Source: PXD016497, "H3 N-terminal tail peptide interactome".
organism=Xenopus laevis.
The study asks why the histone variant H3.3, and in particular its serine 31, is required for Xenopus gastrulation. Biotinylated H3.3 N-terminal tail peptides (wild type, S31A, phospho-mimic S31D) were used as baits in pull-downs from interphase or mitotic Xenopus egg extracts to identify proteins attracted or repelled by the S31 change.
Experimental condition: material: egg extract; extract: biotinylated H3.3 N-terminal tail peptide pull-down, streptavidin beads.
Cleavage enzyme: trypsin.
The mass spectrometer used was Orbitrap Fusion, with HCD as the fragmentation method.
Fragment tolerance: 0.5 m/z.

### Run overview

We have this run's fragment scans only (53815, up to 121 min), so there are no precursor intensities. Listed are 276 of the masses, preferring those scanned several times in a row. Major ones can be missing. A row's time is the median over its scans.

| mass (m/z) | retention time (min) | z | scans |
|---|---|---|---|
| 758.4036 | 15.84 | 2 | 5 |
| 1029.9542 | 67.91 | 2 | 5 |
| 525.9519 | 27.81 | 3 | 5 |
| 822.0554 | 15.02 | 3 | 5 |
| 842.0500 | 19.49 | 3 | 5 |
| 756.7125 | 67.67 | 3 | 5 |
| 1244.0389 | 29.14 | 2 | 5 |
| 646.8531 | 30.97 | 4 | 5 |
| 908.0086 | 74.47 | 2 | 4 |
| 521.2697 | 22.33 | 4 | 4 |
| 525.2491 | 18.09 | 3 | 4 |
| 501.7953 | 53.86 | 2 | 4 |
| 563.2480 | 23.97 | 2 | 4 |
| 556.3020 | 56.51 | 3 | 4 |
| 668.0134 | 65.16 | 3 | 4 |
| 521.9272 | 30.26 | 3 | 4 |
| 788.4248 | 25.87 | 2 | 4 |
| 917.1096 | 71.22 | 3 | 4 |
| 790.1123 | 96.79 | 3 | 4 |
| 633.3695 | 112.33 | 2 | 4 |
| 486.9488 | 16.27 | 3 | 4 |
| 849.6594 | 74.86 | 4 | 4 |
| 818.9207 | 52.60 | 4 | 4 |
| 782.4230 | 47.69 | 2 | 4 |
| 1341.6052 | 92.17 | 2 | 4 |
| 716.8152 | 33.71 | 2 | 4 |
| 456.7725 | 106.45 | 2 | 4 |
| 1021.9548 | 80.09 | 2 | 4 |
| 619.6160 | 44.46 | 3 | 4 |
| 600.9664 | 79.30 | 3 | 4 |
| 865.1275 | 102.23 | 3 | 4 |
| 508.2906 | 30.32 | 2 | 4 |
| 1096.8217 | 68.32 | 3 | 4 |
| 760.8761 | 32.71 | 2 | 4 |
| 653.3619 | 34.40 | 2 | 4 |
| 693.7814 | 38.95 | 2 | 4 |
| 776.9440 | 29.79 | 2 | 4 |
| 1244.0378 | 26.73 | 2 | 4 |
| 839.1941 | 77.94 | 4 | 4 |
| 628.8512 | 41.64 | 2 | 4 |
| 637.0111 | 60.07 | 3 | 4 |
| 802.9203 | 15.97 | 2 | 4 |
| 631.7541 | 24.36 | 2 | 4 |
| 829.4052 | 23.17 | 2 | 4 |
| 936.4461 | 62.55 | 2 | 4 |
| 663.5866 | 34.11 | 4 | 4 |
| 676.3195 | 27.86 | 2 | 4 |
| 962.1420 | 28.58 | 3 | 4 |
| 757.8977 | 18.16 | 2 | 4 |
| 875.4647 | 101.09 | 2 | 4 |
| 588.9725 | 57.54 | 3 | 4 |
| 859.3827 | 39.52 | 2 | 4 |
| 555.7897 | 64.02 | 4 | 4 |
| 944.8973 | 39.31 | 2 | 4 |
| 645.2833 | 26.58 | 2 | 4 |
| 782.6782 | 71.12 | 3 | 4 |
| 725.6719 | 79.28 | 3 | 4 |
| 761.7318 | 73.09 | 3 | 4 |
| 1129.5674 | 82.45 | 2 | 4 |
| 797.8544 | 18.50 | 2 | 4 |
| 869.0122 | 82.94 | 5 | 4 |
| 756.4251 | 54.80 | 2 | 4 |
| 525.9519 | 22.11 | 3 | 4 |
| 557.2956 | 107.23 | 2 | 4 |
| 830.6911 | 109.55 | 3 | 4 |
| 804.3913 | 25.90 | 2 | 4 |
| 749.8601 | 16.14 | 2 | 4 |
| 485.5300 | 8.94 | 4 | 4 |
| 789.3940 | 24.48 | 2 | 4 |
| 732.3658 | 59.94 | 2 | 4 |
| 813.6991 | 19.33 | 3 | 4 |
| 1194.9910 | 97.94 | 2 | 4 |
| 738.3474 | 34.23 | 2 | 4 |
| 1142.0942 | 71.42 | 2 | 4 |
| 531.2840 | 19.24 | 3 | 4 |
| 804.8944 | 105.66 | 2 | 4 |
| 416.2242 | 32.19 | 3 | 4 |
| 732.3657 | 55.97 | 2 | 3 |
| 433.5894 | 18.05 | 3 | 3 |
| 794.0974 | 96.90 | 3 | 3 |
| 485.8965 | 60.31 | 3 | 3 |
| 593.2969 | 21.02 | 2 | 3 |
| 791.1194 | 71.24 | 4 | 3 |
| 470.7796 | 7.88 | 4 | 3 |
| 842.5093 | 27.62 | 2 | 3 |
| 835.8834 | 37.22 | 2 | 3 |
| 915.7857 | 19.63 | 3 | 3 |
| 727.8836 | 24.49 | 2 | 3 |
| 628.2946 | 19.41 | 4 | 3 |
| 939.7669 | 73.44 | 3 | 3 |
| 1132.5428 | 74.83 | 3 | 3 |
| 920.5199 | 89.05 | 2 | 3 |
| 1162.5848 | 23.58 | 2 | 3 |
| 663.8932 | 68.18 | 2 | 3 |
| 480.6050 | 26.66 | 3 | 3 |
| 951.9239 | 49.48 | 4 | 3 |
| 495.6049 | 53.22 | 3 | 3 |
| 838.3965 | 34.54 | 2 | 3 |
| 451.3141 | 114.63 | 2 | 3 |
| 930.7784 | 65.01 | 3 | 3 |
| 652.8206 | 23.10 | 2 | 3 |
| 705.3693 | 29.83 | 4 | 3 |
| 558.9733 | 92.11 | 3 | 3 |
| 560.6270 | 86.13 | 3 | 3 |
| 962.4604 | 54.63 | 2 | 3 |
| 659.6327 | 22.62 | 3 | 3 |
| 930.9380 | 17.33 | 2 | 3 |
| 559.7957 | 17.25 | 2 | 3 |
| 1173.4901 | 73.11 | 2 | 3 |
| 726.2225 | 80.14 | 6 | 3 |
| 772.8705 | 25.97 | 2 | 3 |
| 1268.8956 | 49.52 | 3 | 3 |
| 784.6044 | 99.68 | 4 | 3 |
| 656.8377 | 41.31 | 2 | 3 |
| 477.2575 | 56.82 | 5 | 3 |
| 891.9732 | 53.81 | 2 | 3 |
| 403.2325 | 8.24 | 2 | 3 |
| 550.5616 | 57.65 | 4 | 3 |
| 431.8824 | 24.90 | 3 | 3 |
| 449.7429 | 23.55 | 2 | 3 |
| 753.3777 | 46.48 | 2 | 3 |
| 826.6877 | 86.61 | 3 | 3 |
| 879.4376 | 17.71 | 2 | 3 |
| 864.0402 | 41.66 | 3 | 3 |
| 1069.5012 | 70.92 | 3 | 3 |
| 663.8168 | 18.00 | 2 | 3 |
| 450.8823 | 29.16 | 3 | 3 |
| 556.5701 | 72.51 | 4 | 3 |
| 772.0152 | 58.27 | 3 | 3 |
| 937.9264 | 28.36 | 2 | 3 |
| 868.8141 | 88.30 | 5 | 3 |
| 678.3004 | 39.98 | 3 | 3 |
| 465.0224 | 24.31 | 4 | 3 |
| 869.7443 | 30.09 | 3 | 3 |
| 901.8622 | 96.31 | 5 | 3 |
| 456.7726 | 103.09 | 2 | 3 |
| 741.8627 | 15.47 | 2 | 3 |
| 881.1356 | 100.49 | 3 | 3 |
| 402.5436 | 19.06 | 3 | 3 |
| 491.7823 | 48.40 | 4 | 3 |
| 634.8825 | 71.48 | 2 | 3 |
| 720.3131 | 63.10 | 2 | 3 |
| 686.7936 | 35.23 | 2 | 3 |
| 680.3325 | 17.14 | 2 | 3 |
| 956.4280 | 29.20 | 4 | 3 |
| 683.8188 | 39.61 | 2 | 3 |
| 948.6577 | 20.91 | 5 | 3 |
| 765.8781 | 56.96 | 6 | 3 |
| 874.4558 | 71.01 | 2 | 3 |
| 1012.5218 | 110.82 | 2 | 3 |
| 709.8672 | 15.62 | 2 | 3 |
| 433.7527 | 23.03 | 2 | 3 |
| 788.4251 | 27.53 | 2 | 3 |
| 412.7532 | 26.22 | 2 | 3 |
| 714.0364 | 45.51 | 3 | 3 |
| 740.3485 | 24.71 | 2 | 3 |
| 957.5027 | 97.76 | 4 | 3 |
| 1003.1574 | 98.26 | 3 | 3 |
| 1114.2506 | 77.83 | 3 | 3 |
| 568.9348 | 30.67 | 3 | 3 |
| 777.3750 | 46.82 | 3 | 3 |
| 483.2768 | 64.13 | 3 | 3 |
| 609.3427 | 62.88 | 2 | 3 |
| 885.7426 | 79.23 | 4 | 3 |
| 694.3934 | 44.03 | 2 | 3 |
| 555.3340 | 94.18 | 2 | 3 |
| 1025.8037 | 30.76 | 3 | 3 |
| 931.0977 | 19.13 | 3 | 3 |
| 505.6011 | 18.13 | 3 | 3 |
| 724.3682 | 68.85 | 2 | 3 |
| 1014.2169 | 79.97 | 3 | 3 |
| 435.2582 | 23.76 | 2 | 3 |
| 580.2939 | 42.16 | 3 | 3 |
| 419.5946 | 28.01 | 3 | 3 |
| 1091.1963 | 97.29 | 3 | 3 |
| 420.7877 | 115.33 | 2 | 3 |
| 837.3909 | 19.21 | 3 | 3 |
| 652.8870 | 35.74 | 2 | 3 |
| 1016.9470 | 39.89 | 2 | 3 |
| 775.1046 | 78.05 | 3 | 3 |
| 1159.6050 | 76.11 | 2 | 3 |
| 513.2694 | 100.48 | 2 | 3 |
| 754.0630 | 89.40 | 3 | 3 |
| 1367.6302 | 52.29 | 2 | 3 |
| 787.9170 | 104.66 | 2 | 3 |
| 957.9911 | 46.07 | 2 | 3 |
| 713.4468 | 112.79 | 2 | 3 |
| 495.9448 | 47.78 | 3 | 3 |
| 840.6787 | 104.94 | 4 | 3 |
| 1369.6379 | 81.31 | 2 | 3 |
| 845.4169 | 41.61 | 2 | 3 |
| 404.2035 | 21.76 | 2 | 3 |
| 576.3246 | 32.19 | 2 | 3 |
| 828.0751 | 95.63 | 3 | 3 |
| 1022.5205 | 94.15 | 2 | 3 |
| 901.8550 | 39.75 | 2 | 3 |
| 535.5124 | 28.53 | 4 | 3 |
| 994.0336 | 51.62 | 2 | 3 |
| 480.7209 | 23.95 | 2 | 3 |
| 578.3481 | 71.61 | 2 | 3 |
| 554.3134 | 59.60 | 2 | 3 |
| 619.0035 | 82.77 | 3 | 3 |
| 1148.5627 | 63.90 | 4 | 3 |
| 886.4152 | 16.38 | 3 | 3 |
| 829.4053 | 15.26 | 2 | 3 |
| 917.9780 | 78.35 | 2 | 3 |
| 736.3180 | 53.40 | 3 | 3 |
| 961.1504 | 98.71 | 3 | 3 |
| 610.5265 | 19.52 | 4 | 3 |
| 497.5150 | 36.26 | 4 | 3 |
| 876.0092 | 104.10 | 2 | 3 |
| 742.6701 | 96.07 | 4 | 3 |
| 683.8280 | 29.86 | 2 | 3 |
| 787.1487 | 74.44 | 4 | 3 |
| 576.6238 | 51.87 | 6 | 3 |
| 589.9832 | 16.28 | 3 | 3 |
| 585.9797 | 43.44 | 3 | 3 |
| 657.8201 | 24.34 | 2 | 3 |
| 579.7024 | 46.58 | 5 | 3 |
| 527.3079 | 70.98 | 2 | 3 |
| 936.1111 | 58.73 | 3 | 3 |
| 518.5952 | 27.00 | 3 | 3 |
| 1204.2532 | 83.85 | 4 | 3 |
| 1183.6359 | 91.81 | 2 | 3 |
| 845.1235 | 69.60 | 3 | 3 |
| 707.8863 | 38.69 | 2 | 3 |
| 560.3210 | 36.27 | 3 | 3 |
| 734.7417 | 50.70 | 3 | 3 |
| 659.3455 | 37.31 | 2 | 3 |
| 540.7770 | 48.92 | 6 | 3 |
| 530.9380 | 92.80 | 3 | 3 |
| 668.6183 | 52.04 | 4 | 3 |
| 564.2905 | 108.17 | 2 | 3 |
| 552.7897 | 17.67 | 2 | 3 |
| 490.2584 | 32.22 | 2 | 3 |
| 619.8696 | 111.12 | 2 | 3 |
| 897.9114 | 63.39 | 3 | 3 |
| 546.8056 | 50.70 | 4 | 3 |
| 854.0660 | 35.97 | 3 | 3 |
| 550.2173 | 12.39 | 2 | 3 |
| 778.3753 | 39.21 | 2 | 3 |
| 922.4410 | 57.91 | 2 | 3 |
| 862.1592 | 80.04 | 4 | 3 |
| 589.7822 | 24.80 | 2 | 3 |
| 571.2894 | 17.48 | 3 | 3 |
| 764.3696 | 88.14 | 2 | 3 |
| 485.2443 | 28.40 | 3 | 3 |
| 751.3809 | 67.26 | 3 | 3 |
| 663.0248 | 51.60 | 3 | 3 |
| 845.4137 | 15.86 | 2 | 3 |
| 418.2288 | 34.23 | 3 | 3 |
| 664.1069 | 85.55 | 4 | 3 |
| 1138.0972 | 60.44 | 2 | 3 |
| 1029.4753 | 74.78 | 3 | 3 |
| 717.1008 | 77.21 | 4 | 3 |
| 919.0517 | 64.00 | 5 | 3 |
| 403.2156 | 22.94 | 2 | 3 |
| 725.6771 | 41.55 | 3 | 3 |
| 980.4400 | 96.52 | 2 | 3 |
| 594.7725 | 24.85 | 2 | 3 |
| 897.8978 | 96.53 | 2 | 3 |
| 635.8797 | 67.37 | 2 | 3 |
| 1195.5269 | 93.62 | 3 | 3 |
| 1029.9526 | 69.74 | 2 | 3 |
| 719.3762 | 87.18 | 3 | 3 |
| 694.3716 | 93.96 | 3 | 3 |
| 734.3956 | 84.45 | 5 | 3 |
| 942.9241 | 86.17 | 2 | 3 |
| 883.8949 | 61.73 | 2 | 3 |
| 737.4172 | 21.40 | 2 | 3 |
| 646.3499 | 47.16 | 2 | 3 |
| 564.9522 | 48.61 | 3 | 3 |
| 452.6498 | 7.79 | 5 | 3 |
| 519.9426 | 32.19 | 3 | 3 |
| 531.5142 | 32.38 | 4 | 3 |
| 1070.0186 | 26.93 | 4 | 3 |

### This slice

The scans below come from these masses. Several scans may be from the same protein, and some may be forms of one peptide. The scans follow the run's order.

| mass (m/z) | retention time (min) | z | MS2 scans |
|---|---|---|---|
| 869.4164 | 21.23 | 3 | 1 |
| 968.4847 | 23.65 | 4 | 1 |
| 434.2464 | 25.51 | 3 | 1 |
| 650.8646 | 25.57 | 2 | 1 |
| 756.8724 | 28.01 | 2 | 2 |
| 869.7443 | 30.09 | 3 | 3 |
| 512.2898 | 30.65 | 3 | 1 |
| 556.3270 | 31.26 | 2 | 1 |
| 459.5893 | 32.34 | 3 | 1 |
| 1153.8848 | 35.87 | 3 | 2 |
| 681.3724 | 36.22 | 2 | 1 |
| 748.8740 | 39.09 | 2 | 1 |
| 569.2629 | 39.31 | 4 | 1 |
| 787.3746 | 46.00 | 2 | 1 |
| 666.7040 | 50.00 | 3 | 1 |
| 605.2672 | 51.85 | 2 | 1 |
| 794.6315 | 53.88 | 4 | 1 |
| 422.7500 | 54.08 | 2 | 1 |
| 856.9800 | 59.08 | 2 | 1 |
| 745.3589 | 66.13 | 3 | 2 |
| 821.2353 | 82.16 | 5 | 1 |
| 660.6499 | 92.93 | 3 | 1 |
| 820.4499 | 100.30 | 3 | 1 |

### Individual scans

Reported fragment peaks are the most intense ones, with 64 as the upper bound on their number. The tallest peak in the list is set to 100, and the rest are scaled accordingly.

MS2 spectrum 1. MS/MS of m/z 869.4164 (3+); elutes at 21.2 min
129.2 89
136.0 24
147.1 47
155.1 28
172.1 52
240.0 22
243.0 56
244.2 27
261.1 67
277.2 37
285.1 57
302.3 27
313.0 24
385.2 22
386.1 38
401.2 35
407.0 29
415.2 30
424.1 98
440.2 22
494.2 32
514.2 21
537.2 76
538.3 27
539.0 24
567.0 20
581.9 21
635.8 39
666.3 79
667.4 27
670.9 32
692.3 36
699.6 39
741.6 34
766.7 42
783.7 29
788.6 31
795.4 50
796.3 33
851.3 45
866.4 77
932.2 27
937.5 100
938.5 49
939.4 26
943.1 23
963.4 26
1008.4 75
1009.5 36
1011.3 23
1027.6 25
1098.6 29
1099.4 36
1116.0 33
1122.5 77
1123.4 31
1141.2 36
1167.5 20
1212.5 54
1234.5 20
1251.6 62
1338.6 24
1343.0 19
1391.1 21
First choice: GNLEKPASTEANGSQNAAAEELYNK
How sure: confident, 99%
Annotation:
129.2  y1-18
136.0  imm. Y
147.1  y1
155.1  b2-17
172.1  b2
243.0  y2-18
261.1  y2
285.1  b3
424.1  y3
514.2  b10^2+ or a5
537.2  y4
538.3  y4 isotope
635.8  b13^2+
666.3  y5
667.4  y5 isotope
692.3  b7-18
795.4  y6
796.3  y6 isotope
866.4  y7
937.5  y8
938.5  y8 isotope
1008.4  y9
1009.5  y9 isotope
1027.6  b10
1098.6  b11
1122.5  y10
1123.4  y10 isotope
1212.5  b12
1338.6  b14-18

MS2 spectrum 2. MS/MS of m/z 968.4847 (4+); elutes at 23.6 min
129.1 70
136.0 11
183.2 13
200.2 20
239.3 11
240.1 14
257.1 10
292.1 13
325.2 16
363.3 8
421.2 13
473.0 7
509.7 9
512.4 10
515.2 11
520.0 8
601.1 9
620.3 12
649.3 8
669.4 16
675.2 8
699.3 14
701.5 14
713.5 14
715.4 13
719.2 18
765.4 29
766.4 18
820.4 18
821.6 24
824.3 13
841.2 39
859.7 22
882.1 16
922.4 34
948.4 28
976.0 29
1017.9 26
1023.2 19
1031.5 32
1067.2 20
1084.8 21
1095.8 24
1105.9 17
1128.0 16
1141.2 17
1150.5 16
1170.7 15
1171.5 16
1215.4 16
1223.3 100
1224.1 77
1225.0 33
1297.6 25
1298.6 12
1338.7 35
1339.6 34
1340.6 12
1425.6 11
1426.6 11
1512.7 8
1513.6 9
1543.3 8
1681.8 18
First choice: AQYKEVTGQEYKPGSAPVQKPASSPAATSSNTALYDK at M+1
How sure: probable, 90%
Annotation:
129.1  y1-18
136.0  imm. Y
200.2  b2
363.3  b3
473.0  b4-18
620.3  b5
649.3  b11^2+
701.5  b6-18
713.5  b12^2+ or y14^2+
719.2  b6
820.4  b7
824.3  y7
841.2  y17^2+
1031.5  b19^2+
1067.2  y21^2+
1095.8  b20^2+
1170.7  y11 or b22-18^2+
1223.3  y25^2+ or b23^2+
1297.6  b11
1298.6  b11 isotope
1338.7  y13
1339.6  y13 isotope
1425.6  y14 or b12
1512.7  y15
1513.6  y15 isotope

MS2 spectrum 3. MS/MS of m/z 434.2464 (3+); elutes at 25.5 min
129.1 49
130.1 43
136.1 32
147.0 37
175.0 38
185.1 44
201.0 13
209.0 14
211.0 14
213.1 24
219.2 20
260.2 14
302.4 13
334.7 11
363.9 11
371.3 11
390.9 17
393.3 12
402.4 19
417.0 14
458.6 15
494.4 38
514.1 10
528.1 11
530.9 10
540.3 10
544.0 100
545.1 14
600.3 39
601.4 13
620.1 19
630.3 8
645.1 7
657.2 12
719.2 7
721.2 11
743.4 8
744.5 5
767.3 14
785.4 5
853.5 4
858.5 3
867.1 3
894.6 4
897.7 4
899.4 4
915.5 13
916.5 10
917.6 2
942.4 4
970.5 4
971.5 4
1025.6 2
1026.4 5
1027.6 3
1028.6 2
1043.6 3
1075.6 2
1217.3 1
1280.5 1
First choice: VSAQGDLVRDLK
How sure: confident, 99%
Annotation:
129.1  y1-18
147.0  y1
260.2  y2
458.6  y8^2+
540.3  b6-18
630.3  y5
743.4  y6
858.5  y7
897.7  y8-18
915.5  y8
916.5  y8 isotope
1025.6  y9-18
1043.6  y9

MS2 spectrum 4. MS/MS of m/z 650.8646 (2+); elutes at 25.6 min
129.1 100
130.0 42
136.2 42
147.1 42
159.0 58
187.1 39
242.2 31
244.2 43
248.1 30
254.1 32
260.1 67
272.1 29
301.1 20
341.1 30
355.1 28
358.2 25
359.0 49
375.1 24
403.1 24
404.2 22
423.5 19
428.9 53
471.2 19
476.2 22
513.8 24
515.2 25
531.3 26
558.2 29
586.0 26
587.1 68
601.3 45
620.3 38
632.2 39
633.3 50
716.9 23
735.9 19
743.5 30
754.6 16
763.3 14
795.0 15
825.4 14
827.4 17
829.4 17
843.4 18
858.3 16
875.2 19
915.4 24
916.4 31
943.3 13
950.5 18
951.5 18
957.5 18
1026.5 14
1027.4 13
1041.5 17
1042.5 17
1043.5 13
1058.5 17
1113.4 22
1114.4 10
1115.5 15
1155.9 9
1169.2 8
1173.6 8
The same neutral mass as scan 3, in a different charge state and at about the same time. The peaks in common include that scan's y1, y2, y6, y8 and y9.
First choice: VSAQGDLVRDLK
How sure: confident, 99%
Annotation:
129.1  y1-18
147.1  y1
159.0  a2
187.1  b2
242.2  y2-18
260.1  y2
358.2  a4 or y3-17
375.1  y3
531.3  y4
558.2  b6
601.3  y11^2+
743.5  y6
915.4  y8
1026.5  y9-17
1041.5  b10
1043.5  y9

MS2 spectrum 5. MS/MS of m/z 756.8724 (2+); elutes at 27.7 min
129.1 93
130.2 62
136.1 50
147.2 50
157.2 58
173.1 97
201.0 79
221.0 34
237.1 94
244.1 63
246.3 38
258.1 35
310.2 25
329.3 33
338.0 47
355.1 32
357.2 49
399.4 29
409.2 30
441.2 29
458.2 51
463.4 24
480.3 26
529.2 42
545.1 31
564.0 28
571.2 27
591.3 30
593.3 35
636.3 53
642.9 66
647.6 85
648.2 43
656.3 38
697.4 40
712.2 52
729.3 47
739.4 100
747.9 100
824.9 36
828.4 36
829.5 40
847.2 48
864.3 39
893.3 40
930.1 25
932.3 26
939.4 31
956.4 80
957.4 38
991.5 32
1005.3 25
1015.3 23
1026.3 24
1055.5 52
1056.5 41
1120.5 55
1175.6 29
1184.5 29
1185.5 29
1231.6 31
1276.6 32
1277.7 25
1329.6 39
First choice: SLQEVQM(+15.99)SNAYVK
How sure: confident, 99%
Annotation:
136.1  imm. Y
147.2  y1
173.1  a2
201.0  b2
246.3  y2
409.2  y3
441.2  b4-17
458.2  b4
480.3  y4
747.9  precursor-18^2+
828.4  y7
956.4  y8
957.4  y8 isotope
1015.3  b9-18
1055.5  y9
1056.5  y9 isotope
1184.5  y10

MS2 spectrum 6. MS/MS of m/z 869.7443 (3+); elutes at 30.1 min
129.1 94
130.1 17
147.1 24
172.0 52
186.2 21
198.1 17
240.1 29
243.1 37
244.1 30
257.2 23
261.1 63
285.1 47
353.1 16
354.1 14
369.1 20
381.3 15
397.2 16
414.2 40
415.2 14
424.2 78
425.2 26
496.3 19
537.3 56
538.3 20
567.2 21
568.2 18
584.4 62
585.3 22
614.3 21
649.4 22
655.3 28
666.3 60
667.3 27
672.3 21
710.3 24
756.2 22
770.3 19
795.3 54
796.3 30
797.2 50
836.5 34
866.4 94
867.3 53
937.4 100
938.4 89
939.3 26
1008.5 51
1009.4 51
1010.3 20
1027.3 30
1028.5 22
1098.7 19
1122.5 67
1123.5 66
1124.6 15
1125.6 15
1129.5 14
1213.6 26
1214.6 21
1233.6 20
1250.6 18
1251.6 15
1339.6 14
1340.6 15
Against scan 1, this peptide measures about 0.98 Da heavier. Recurring here: that scan's y3, y4, y5, y6, y7, y8, y9 and y10.
First choice: GNLEKPASTEAN(+0.98)GSQNAAAEELYNK
How sure: probable, 90%
Annotation:
129.1  y1-18
147.1  y1
172.0  b2
243.1  y2-18
257.2  a3
261.1  y2
285.1  b3
397.2  b4-17
414.2  b4
415.2  b4 isotope
424.2  y3
425.2  y3 isotope
537.3  y4
538.3  y4 isotope
649.4  y5-17
666.3  y5
667.3  y5 isotope
710.3  b7
795.3  y6
796.3  y6 isotope
797.2  b8
866.4  y7
867.3  y7 isotope
937.4  y8
1008.5  y9
1122.5  y10
1213.6  b12
1214.6  b12 isotope
1233.6  y11-17
1250.6  y11
1251.6  y11 isotope
1339.6  b14-18

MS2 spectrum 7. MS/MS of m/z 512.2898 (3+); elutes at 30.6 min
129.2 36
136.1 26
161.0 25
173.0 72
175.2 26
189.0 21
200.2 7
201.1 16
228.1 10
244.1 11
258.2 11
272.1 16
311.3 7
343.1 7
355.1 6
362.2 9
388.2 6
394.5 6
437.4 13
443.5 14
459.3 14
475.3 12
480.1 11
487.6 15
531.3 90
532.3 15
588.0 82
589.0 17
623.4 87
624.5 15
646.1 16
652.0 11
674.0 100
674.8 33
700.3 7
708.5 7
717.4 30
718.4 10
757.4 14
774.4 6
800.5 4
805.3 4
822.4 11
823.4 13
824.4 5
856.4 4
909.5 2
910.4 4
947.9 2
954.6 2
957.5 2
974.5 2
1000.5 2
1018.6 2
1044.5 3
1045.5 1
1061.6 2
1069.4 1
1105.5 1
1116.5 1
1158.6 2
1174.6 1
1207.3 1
First choice: TSTALSTVGTAITRR
How sure: confident, 99%
Annotation:
161.0  a2
175.2  y1
189.0  b2
272.1  b3-18
343.1  b4-18
437.4  y8^2+
531.3  y10^2+
588.0  y11^2+
623.4  y12^2+
674.0  y13^2+
700.3  y6-17
708.5  y14-18^2+
717.4  y6 or y14^2+
757.4  y7-17
774.4  y7
800.5  b9-18
856.4  y8-17
957.5  y9-17
974.5  y9
1044.5  y10-17
1045.5  y10-17 isotope
1061.6  y10
1174.6  y11

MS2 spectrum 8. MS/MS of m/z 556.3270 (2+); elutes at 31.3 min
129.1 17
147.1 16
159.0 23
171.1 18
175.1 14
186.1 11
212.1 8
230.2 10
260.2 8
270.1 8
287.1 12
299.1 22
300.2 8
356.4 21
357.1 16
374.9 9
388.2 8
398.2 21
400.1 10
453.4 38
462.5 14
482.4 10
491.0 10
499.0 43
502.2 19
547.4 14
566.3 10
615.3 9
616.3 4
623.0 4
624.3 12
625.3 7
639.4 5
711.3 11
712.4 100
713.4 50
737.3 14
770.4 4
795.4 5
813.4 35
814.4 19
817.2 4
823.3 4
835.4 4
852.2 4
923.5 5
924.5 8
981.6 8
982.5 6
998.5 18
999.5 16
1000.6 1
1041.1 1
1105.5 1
First choice: LGQTPLNQLK
How sure: confident, 99%
Annotation:
129.1  y1-18
147.1  y1
171.1  b2
260.2  y2
299.1  b3
357.1  y6^2+
388.2  y3
398.2  y7-18^2+
400.1  b4
502.2  y4
547.4  precursor-18^2+
615.3  y5
616.3  y5 isotope
712.4  y6
713.4  y6 isotope
795.4  y7-18
813.4  y7
814.4  y7 isotope
835.4  b8-17
923.5  y8-18
924.5  y8-17
981.6  y9-17
982.5  y9-17 isotope
998.5  y9

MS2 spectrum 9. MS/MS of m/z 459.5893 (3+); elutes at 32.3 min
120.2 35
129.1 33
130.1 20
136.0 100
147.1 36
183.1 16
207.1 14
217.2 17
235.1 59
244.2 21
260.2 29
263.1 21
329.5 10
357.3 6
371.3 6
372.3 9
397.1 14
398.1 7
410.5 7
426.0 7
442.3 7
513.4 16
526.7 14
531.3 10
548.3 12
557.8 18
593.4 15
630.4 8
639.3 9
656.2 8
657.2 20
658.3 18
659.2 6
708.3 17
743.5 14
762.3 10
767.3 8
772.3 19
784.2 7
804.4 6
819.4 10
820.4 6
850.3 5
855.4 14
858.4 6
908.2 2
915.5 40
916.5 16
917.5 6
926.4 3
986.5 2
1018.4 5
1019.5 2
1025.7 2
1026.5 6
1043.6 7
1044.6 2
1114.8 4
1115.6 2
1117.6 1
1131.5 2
First choice: VYAQGDLVRDLK
How sure: confident, 99%
Annotation:
129.1  y1-18
136.0  imm. Y
147.1  y1
235.1  a2
260.2  y2
263.1  b2
357.3  y3-18
372.3  y6^2+ or y10^3+
513.4  y9-18^2+ or y4-18
531.3  y4
557.8  y10^2+
630.4  y5
639.3  y11^2+
743.5  y6
858.4  y7
915.5  y8
916.5  y8 isotope
1026.5  y9-17
1043.6  y9
1044.6  y9 isotope
1117.6  b10

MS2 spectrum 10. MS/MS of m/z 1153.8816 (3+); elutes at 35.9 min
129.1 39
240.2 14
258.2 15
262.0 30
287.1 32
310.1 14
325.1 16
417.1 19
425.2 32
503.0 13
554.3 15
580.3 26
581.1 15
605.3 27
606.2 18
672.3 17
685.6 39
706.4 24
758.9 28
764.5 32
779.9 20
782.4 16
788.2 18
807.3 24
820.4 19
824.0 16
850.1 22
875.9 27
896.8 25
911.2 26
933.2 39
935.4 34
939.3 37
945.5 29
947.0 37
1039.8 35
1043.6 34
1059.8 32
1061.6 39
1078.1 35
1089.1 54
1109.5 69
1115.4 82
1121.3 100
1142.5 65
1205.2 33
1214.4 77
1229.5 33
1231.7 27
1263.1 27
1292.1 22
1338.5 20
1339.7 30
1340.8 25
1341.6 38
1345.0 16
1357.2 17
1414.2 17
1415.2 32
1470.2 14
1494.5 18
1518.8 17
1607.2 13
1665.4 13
First choice: EVTGQEYKPGSAPVQKPASS(+79.97)PAATSSNTALYDK
How sure: unlikely, 35%
Next best: EVTGQEYKPGS(+79.97)APVQKPASSPAATSSNTALYDK - unlikely, 10%; EVTGQEYKPGSAPVQKPAS(+79.97)SPAATSSNTALYDK - unlikely, 5%; EVTGQEYKPGSAPVQKPASSPAATS(+79.97)SNTALYDK - unlikely, 5%
Positional isomers that this scan does not fully resolve.
Annotation for the leading candidate:
129.1  y1-18
258.2  b5^2+
262.0  y2
425.2  y3
807.3  b7
911.2  y8
935.4  b8
1061.6  b20^2+
1078.1  y31^3+
1121.3  precursor-98^3+
1142.5  y22^2+
1214.4  y24^2+
1229.5  b12-18
1231.7  b24^2+
1263.1  y25^2+
1338.5  y13
1494.5  y15-98
1607.2  y31-18^2+

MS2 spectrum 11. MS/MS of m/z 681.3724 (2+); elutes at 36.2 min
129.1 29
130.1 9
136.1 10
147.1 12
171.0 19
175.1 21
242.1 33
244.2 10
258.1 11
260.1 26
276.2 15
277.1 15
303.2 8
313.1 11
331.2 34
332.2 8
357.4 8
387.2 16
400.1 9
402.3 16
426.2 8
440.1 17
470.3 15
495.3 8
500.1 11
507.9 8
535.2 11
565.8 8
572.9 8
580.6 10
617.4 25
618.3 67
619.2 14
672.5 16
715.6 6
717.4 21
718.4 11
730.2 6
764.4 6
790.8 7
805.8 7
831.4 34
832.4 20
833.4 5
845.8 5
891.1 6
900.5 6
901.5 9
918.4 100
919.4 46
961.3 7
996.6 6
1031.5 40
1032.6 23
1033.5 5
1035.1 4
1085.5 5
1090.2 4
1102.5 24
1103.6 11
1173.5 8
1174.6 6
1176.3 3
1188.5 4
First choice: TSAALSNVGTAITR
How sure: confident, 99%
Annotation:
171.0  b2-18
175.1  y1
242.1  b3-18
258.1  y2-18
260.1  b3
276.2  y2
303.2  a4
313.1  b4-18
331.2  b4
426.2  b5-18
618.3  y6
619.2  y6 isotope
672.5  precursor-18^2+
717.4  y7
718.4  y7 isotope
831.4  y8
832.4  y8 isotope
900.5  y9-18
901.5  y9-17
918.4  y9
919.4  y9 isotope
1031.5  y10
1032.6  y10 isotope
1085.5  y11-17
1102.5  y11
1103.6  y11 isotope
1173.5  y12
1174.6  y12 isotope

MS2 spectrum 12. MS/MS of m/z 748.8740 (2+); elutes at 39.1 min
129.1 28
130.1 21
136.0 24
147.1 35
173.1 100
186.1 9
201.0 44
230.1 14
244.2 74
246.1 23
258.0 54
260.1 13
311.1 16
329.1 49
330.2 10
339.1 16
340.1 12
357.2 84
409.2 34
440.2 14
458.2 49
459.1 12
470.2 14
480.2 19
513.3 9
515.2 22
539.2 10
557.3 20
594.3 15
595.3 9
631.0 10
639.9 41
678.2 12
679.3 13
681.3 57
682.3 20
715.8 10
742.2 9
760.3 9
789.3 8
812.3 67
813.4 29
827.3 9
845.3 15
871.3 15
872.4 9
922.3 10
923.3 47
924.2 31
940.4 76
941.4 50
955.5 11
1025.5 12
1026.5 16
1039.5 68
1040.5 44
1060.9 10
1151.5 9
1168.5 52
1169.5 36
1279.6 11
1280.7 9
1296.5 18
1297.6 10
Relative to scan 5, this peptide measures about 16.00 Da lighter. Shared peaks include scan 5's b2, b4, y1, y2, y3 and y4. Moved by the same mass: that scan's y7 to 812.3, y8 to 940.4, y9 to 1039.5, y10 to 1168.5.
First choice: SLQEVQMSNAYVK
How sure: confident, 99%
Annotation:
129.1  y1-18
136.0  imm. Y
147.1  y1
173.1  a2
201.0  b2
246.1  y2
311.1  b3-18
329.1  b3
409.2  y3
440.2  b4-18
458.2  b4
459.1  b4 isotope
480.2  y4
539.2  b5-18
557.3  b5
594.3  y5
681.3  y6
682.3  y6 isotope
812.3  y7
813.4  y7 isotope
940.4  y8
941.4  y8 isotope
1039.5  y9
1040.5  y9 isotope
1151.5  y10-17
1168.5  y10
1169.5  y10 isotope
1296.5  y11
1297.6  y11 isotope

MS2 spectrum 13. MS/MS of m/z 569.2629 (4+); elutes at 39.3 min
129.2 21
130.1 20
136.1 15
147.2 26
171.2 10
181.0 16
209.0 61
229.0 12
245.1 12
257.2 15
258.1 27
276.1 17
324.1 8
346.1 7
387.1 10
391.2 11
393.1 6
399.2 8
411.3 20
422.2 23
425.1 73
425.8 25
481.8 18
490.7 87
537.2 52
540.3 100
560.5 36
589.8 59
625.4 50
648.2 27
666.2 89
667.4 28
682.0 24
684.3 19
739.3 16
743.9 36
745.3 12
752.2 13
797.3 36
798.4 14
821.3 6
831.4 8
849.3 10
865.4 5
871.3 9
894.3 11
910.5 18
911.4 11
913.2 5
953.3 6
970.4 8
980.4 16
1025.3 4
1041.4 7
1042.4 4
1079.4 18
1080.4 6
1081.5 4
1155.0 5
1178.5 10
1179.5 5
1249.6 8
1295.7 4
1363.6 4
First choice: AHSDLTSHMVVANNMEDFQK
How sure: confident, 99%
Annotation:
147.2  y1
181.0  a2
209.0  b2
257.2  y2-18
258.1  y2-17
393.1  b4-18
399.2  y6^2+
422.2  y3
425.1  b8^2+
490.7  b9^2+
537.2  y4
540.3  b10^2+
589.8  b11^2+
625.4  b12^2+
648.2  y5-18 or y11^2+
666.2  y5
667.4  y5 isotope
684.3  a7
739.3  b14^2+
797.3  y6
798.4  y6 isotope
821.3  a8
831.4  b8-18
849.3  b8
894.3  y7-17
980.4  b9
1025.3  y8
1079.4  b10
1080.4  b10 isotope
1178.5  b11
1179.5  b11 isotope
1249.6  b12
1363.6  b13

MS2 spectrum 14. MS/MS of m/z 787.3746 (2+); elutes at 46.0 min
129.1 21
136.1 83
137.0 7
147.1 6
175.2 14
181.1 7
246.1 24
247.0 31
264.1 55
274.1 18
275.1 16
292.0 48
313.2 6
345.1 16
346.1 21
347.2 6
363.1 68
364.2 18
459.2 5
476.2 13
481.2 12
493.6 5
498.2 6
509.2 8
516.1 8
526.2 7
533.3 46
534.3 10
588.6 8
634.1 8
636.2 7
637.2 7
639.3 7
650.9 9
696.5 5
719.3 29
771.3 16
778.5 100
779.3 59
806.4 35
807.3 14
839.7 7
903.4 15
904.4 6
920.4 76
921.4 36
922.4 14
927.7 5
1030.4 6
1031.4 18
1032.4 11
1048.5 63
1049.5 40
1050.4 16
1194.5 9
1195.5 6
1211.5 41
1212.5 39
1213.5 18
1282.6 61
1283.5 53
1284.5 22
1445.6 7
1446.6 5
First choice: QYAYQNSWGLSTR
How sure: confident, 99%
Annotation:
136.1  imm. Y
175.2  y1
264.1  a2
274.1  b2-18
292.0  b2
345.1  b3-18 or y3-18
346.1  y3-17 or b3-17
363.1  y3 or b3
459.2  y4-17
476.2  y4
498.2  a4
509.2  b4-17
526.2  b4
533.3  y5
534.3  y5 isotope
636.2  b5-18
719.3  y6
778.5  precursor-18^2+
806.4  y7
807.3  y7 isotope
903.4  y8-17
904.4  y8-17 isotope
920.4  y8
921.4  y8 isotope
1030.4  y9-18
1031.4  y9-17
1032.4  y9-17 isotope
1048.5  y9
1049.5  y9 isotope
1194.5  b10-17 or y10-17
1211.5  y10
1212.5  y10 isotope
1282.6  y11
1283.5  y11 isotope
1445.6  y12
1446.6  y12 isotope

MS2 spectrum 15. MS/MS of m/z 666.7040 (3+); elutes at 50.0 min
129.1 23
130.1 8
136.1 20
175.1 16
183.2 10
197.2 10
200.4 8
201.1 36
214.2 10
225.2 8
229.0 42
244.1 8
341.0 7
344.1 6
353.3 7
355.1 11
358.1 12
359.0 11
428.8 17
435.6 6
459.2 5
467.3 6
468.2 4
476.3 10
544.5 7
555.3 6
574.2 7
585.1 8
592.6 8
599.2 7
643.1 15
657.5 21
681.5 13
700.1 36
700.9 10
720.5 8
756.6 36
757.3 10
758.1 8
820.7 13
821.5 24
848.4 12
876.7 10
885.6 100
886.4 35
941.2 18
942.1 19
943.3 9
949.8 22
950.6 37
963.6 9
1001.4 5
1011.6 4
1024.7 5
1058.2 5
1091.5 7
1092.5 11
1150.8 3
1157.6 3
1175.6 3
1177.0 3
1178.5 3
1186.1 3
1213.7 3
First choice: VEEEINTLRQVLAAKER
How sure: confident, 99%
Annotation:
175.1  y1
201.1  a2
229.0  b2
344.1  y6^2+
358.1  b3
459.2  a4
574.2  y5
592.6  y10^2+
643.1  y11^2+
700.1  y12^2+
756.6  y13^2+
820.7  y14^2+
848.4  b15^2+
885.6  y15^2+
941.2  y16-18^2+
949.8  y16^2+

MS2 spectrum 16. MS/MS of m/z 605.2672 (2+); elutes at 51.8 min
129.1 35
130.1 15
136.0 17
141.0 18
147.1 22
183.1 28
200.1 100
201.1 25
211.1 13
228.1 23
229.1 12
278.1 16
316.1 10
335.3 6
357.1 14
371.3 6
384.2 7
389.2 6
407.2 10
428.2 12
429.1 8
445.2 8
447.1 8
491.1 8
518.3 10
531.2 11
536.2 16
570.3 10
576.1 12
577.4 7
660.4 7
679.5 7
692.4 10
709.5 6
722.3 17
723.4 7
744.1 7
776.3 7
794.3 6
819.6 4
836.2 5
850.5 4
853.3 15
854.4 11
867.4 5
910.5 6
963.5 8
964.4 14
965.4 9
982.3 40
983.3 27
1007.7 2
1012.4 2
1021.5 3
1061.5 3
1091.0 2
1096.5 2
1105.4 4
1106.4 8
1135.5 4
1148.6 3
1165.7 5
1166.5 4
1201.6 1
First choice: NIEMWEEMK
How sure: confident, 99%
Annotation:
129.1  y1-18
147.1  y1
200.1  a2
211.1  b2-17
228.1  b2
278.1  y2
357.1  b3
389.2  y3-18
407.2  y3
518.3  y4-18
536.2  y4
722.3  y5
723.4  y5 isotope
836.2  y6-17
853.3  y6
964.4  y7-18
965.4  y7-18 isotope
982.3  y7
983.3  y7 isotope

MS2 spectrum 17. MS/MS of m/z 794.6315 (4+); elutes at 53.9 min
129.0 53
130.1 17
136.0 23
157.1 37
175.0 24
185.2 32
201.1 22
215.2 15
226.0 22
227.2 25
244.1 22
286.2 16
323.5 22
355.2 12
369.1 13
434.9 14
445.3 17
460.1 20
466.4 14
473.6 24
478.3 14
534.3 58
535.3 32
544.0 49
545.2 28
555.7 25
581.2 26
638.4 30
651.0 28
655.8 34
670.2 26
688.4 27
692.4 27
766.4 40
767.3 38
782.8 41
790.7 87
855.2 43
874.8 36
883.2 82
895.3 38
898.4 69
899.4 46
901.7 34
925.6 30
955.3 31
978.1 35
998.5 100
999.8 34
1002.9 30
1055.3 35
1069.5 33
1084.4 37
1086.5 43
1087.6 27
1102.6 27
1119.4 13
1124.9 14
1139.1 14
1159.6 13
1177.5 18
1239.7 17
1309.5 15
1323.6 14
First choice: LATDKGLSGSHLTEQTEVSHWMEFSQTR
How sure: confident, 99%
Annotation:
157.1  a2 or y1-18
175.0  y1
185.2  b2
201.1  b4^2+
286.2  b3
534.3  b11^2+
638.4  y5
883.2  y23^3+ or y14^2+
898.4  y7
899.4  y7 isotope
978.1  b19^2+
998.5  y16^2+
1055.3  y17^2+
1084.4  y8

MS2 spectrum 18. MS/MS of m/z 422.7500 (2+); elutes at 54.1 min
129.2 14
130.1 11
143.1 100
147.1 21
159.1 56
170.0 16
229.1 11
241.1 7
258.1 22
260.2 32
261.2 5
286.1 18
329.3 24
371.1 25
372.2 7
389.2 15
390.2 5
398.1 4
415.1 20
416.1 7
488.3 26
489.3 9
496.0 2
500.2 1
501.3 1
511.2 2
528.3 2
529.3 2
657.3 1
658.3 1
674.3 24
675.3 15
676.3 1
First choice: no confident match

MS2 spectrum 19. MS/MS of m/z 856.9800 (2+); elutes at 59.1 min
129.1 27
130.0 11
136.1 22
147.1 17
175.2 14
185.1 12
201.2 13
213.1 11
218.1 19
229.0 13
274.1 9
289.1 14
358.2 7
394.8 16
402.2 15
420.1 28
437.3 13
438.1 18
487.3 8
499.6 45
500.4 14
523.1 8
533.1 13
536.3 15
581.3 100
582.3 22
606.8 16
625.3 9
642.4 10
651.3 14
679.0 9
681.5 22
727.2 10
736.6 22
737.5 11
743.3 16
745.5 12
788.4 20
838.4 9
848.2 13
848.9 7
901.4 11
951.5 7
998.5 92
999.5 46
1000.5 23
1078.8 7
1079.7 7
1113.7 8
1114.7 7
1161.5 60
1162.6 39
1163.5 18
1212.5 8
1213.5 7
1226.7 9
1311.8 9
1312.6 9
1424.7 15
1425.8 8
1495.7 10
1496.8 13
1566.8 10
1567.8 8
Against scan 15, this peptide measures about 285.14 Da lighter. Shared peaks include scan 15's b2 and b3. Moved by the same mass: that scan's y5 to 289.1 (y3 here).
First choice: VEEEINTLRQVLAAK
How sure: confident, 99%
Annotation:
129.1  y1-18
147.1  y1
201.2  a2 or y2-17
218.1  y2
229.0  b2
289.1  y3
358.2  b3
402.2  y4
487.3  b4
606.8  b10^2+
848.2  precursor-18^2+
848.9  precursor-17^2+
1113.7  y10
1114.7  y10 isotope
1212.5  b10
1213.5  b10 isotope
1226.7  y11
1424.7  b12
1425.8  b12 isotope
1495.7  b13
1566.8  b14
1567.8  b14 isotope

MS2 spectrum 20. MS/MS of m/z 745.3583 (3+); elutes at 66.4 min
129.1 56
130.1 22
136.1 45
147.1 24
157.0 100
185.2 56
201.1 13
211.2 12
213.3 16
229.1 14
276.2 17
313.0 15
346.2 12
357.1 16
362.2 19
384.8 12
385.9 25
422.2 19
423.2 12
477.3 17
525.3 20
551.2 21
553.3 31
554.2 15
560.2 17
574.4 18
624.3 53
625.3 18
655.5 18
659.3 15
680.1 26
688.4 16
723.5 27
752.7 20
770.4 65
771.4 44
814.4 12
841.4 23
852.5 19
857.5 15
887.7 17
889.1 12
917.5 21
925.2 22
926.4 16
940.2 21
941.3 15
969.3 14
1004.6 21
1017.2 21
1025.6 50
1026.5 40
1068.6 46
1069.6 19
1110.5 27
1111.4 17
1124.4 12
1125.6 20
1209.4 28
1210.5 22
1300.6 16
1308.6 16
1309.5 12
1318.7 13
First choice: ALGDLTSHMVVANNMEEFQK
How sure: confident, 99%
Annotation:
129.1  y1-18
147.1  y1
157.0  a2
185.2  b2
276.2  y4^2+
357.1  b4
422.2  y3
551.2  y4
553.3  b6-18
554.2  b6-18 isotope
655.5  b13^2+
925.2  y7
1025.6  y18^2+ or b10
1110.5  y9
1111.4  y9 isotope
1124.4  b11
1209.4  y10
1210.5  y10 isotope
1308.6  y11

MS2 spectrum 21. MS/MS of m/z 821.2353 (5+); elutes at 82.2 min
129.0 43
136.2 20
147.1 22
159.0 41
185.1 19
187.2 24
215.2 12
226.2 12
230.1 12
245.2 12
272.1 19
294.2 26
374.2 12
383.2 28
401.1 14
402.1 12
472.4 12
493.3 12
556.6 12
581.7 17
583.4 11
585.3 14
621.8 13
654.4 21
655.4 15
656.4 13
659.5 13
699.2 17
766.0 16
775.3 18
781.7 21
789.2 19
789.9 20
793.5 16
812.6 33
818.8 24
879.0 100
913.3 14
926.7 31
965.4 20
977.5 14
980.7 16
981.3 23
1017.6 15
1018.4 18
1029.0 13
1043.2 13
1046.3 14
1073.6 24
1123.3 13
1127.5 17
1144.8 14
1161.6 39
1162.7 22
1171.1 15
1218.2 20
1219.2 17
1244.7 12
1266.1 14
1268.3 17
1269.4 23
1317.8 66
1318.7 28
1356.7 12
First choice: ITWLAETPKAPFIPTSCVNYDHLITKPVLGKEEDFK at M+1
How sure: probable, 85%
Annotation:
129.0  y1-18
136.2  imm. Y
147.1  y1
159.0  imm. W
187.2  a2
215.2  b2
294.2  y2
383.2  b3-18
401.1  b3
556.6  b10^2+
585.3  b5
812.6  y21^3+
965.4  y8
1073.6  y18^2+
1123.3  y19^2+
1161.6  y10
1162.7  y10 isotope
1218.2  y21^2+
1356.7  b24^2+

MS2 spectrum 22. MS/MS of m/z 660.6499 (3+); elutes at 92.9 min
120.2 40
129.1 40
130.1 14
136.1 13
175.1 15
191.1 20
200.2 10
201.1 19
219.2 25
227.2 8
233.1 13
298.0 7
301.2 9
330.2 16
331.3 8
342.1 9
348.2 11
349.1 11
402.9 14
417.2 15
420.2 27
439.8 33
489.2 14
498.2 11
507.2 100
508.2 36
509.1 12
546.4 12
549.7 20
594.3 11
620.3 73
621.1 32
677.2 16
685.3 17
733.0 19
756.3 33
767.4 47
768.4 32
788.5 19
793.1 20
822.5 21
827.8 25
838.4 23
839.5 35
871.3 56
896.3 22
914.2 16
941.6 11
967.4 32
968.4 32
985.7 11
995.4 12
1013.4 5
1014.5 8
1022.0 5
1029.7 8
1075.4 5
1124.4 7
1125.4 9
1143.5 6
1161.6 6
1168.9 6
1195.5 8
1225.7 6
First choice: FAGGDYTTTVEAFISASSR
How sure: confident, 99%
Annotation:
120.2  imm. F
136.1  imm. Y
175.1  y1
191.1  a2
201.1  b2-18
219.2  b2
349.1  y3
420.2  y4
489.2  y5-18
498.2  b10-18^2+
507.2  y5
508.2  y5 isotope
620.3  y6
621.1  y6 isotope
685.3  y13^2+
767.4  y7
838.4  y8
896.3  b9-18
914.2  b9
967.4  y9
995.4  b10-18
1013.4  b10
1124.4  b11-18
1195.5  b12-18

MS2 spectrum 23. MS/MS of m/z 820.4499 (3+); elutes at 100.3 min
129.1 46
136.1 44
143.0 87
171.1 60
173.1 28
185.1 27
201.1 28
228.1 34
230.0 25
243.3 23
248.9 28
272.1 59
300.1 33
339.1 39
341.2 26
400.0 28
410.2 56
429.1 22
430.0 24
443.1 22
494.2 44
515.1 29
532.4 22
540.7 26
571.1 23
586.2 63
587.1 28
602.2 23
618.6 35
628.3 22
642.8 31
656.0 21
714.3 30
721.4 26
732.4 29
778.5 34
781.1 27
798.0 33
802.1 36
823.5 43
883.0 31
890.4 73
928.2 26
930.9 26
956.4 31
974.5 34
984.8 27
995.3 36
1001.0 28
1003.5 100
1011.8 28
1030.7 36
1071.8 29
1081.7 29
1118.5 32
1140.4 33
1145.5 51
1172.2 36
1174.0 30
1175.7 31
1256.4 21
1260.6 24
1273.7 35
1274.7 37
First choice: GIGGDLDSSLASLVGNLGISASTVKK
How sure: probable, 90%
Annotation:
129.1  y1-18
143.0  a2
171.1  b2
228.1  b3
400.0  b5
628.3  b7 or y13-18^2+
890.4  y9
974.5  y20^2+
1003.5  y10
1030.7  y21^2+
1145.5  y24^2+
1273.7  y13

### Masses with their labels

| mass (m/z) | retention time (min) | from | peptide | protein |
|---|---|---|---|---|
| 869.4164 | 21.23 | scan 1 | GNLEKPASTEANGSQNAAAEELYNK | eprs1.L |
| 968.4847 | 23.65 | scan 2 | AQYKEVTGQEYKPGSAPVQKPASSPAATSSNTALYDK at M+1 | a variant or close relative of eprs1.L |
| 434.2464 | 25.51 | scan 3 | VSAQGDLVRDLK | eprs1.L |
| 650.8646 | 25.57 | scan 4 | VSAQGDLVRDLK | eprs1.L |
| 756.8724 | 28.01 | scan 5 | SLQEVQM(+15.99)SNAYVK | Tpd52 like 2b (A0A974H2I4) |
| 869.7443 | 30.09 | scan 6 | GNLEKPASTEAN(+0.98)GSQNAAAEELYNK | eprs1.L |
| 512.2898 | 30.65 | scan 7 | TSTALSTVGTAITRR | Tpd52 like 2b (A0A974H2I4) |
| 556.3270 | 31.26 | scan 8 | LGQTPLNQLK | Tpd52 like 2b (A0A974H2I4) |
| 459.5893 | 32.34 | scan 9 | VYAQGDLVRDLK | a variant or close relative of eprs1.L |
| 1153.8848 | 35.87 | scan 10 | EVTGQEYKPGSAPVQKPASS(+79.97)PAATSSNTALYDK (only a guess) | a variant or close relative of eprs1.L, if the peptide is right |
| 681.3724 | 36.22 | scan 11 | TSAALSNVGTAITR | a variant or close relative of Tpd52 like 2b (A0A974H2I4) |
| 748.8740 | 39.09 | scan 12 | SLQEVQMSNAYVK | Tpd52 like 2b (A0A974H2I4) |
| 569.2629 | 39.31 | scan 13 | AHSDLTSHMVVANNMEDFQK | eprs1.L |
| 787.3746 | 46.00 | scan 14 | QYAYQNSWGLSTR | eprs1.L |
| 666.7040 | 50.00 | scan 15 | VEEEINTLRQVLAAKER | Tpd52 like 2b (A0A974H2I4) |
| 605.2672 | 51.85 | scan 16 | NIEMWEEMK | a variant or close relative of eprs1.L |
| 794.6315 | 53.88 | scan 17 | LATDKGLSGSHLTEQTEVSHWMEFSQTR | a variant or close relative of eprs1.L |
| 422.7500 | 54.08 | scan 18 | no label | - |
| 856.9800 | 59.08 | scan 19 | VEEEINTLRQVLAAK | Tpd52 like 2b (A0A974H2I4) |
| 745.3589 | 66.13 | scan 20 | ALGDLTSHMVVANNMEEFQK | a variant or close relative of eprs1.L |
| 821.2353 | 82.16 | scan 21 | ITWLAETPKAPFIPTSCVNYDHLITKPVLGKEEDFK at M+1 | eprs1.L |
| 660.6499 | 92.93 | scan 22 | FAGGDYTTTVEAFISASSR | eprs1.L |
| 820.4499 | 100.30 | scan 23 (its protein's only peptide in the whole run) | GIGGDLDSSLASLVGNLGISASTVKK | snap91.S (rests on one peptide) |

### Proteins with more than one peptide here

- Scans 1, 2, 3, 4, 6, 9, 13, 14, 16, 17, 20, 21 and 22: 11 peptides of Bifunctional glutamate/proline--tRNA ligase (eprs1.L, A0A8J1KP01) or of its close relatives. Scan 10 may belong here too.
- Scans 5, 7, 8, 11, 12, 15 and 19: 6 peptides of Tpd52 like 2b (XELAEV_18043622mg, A0A974H2I4) or of its close relatives.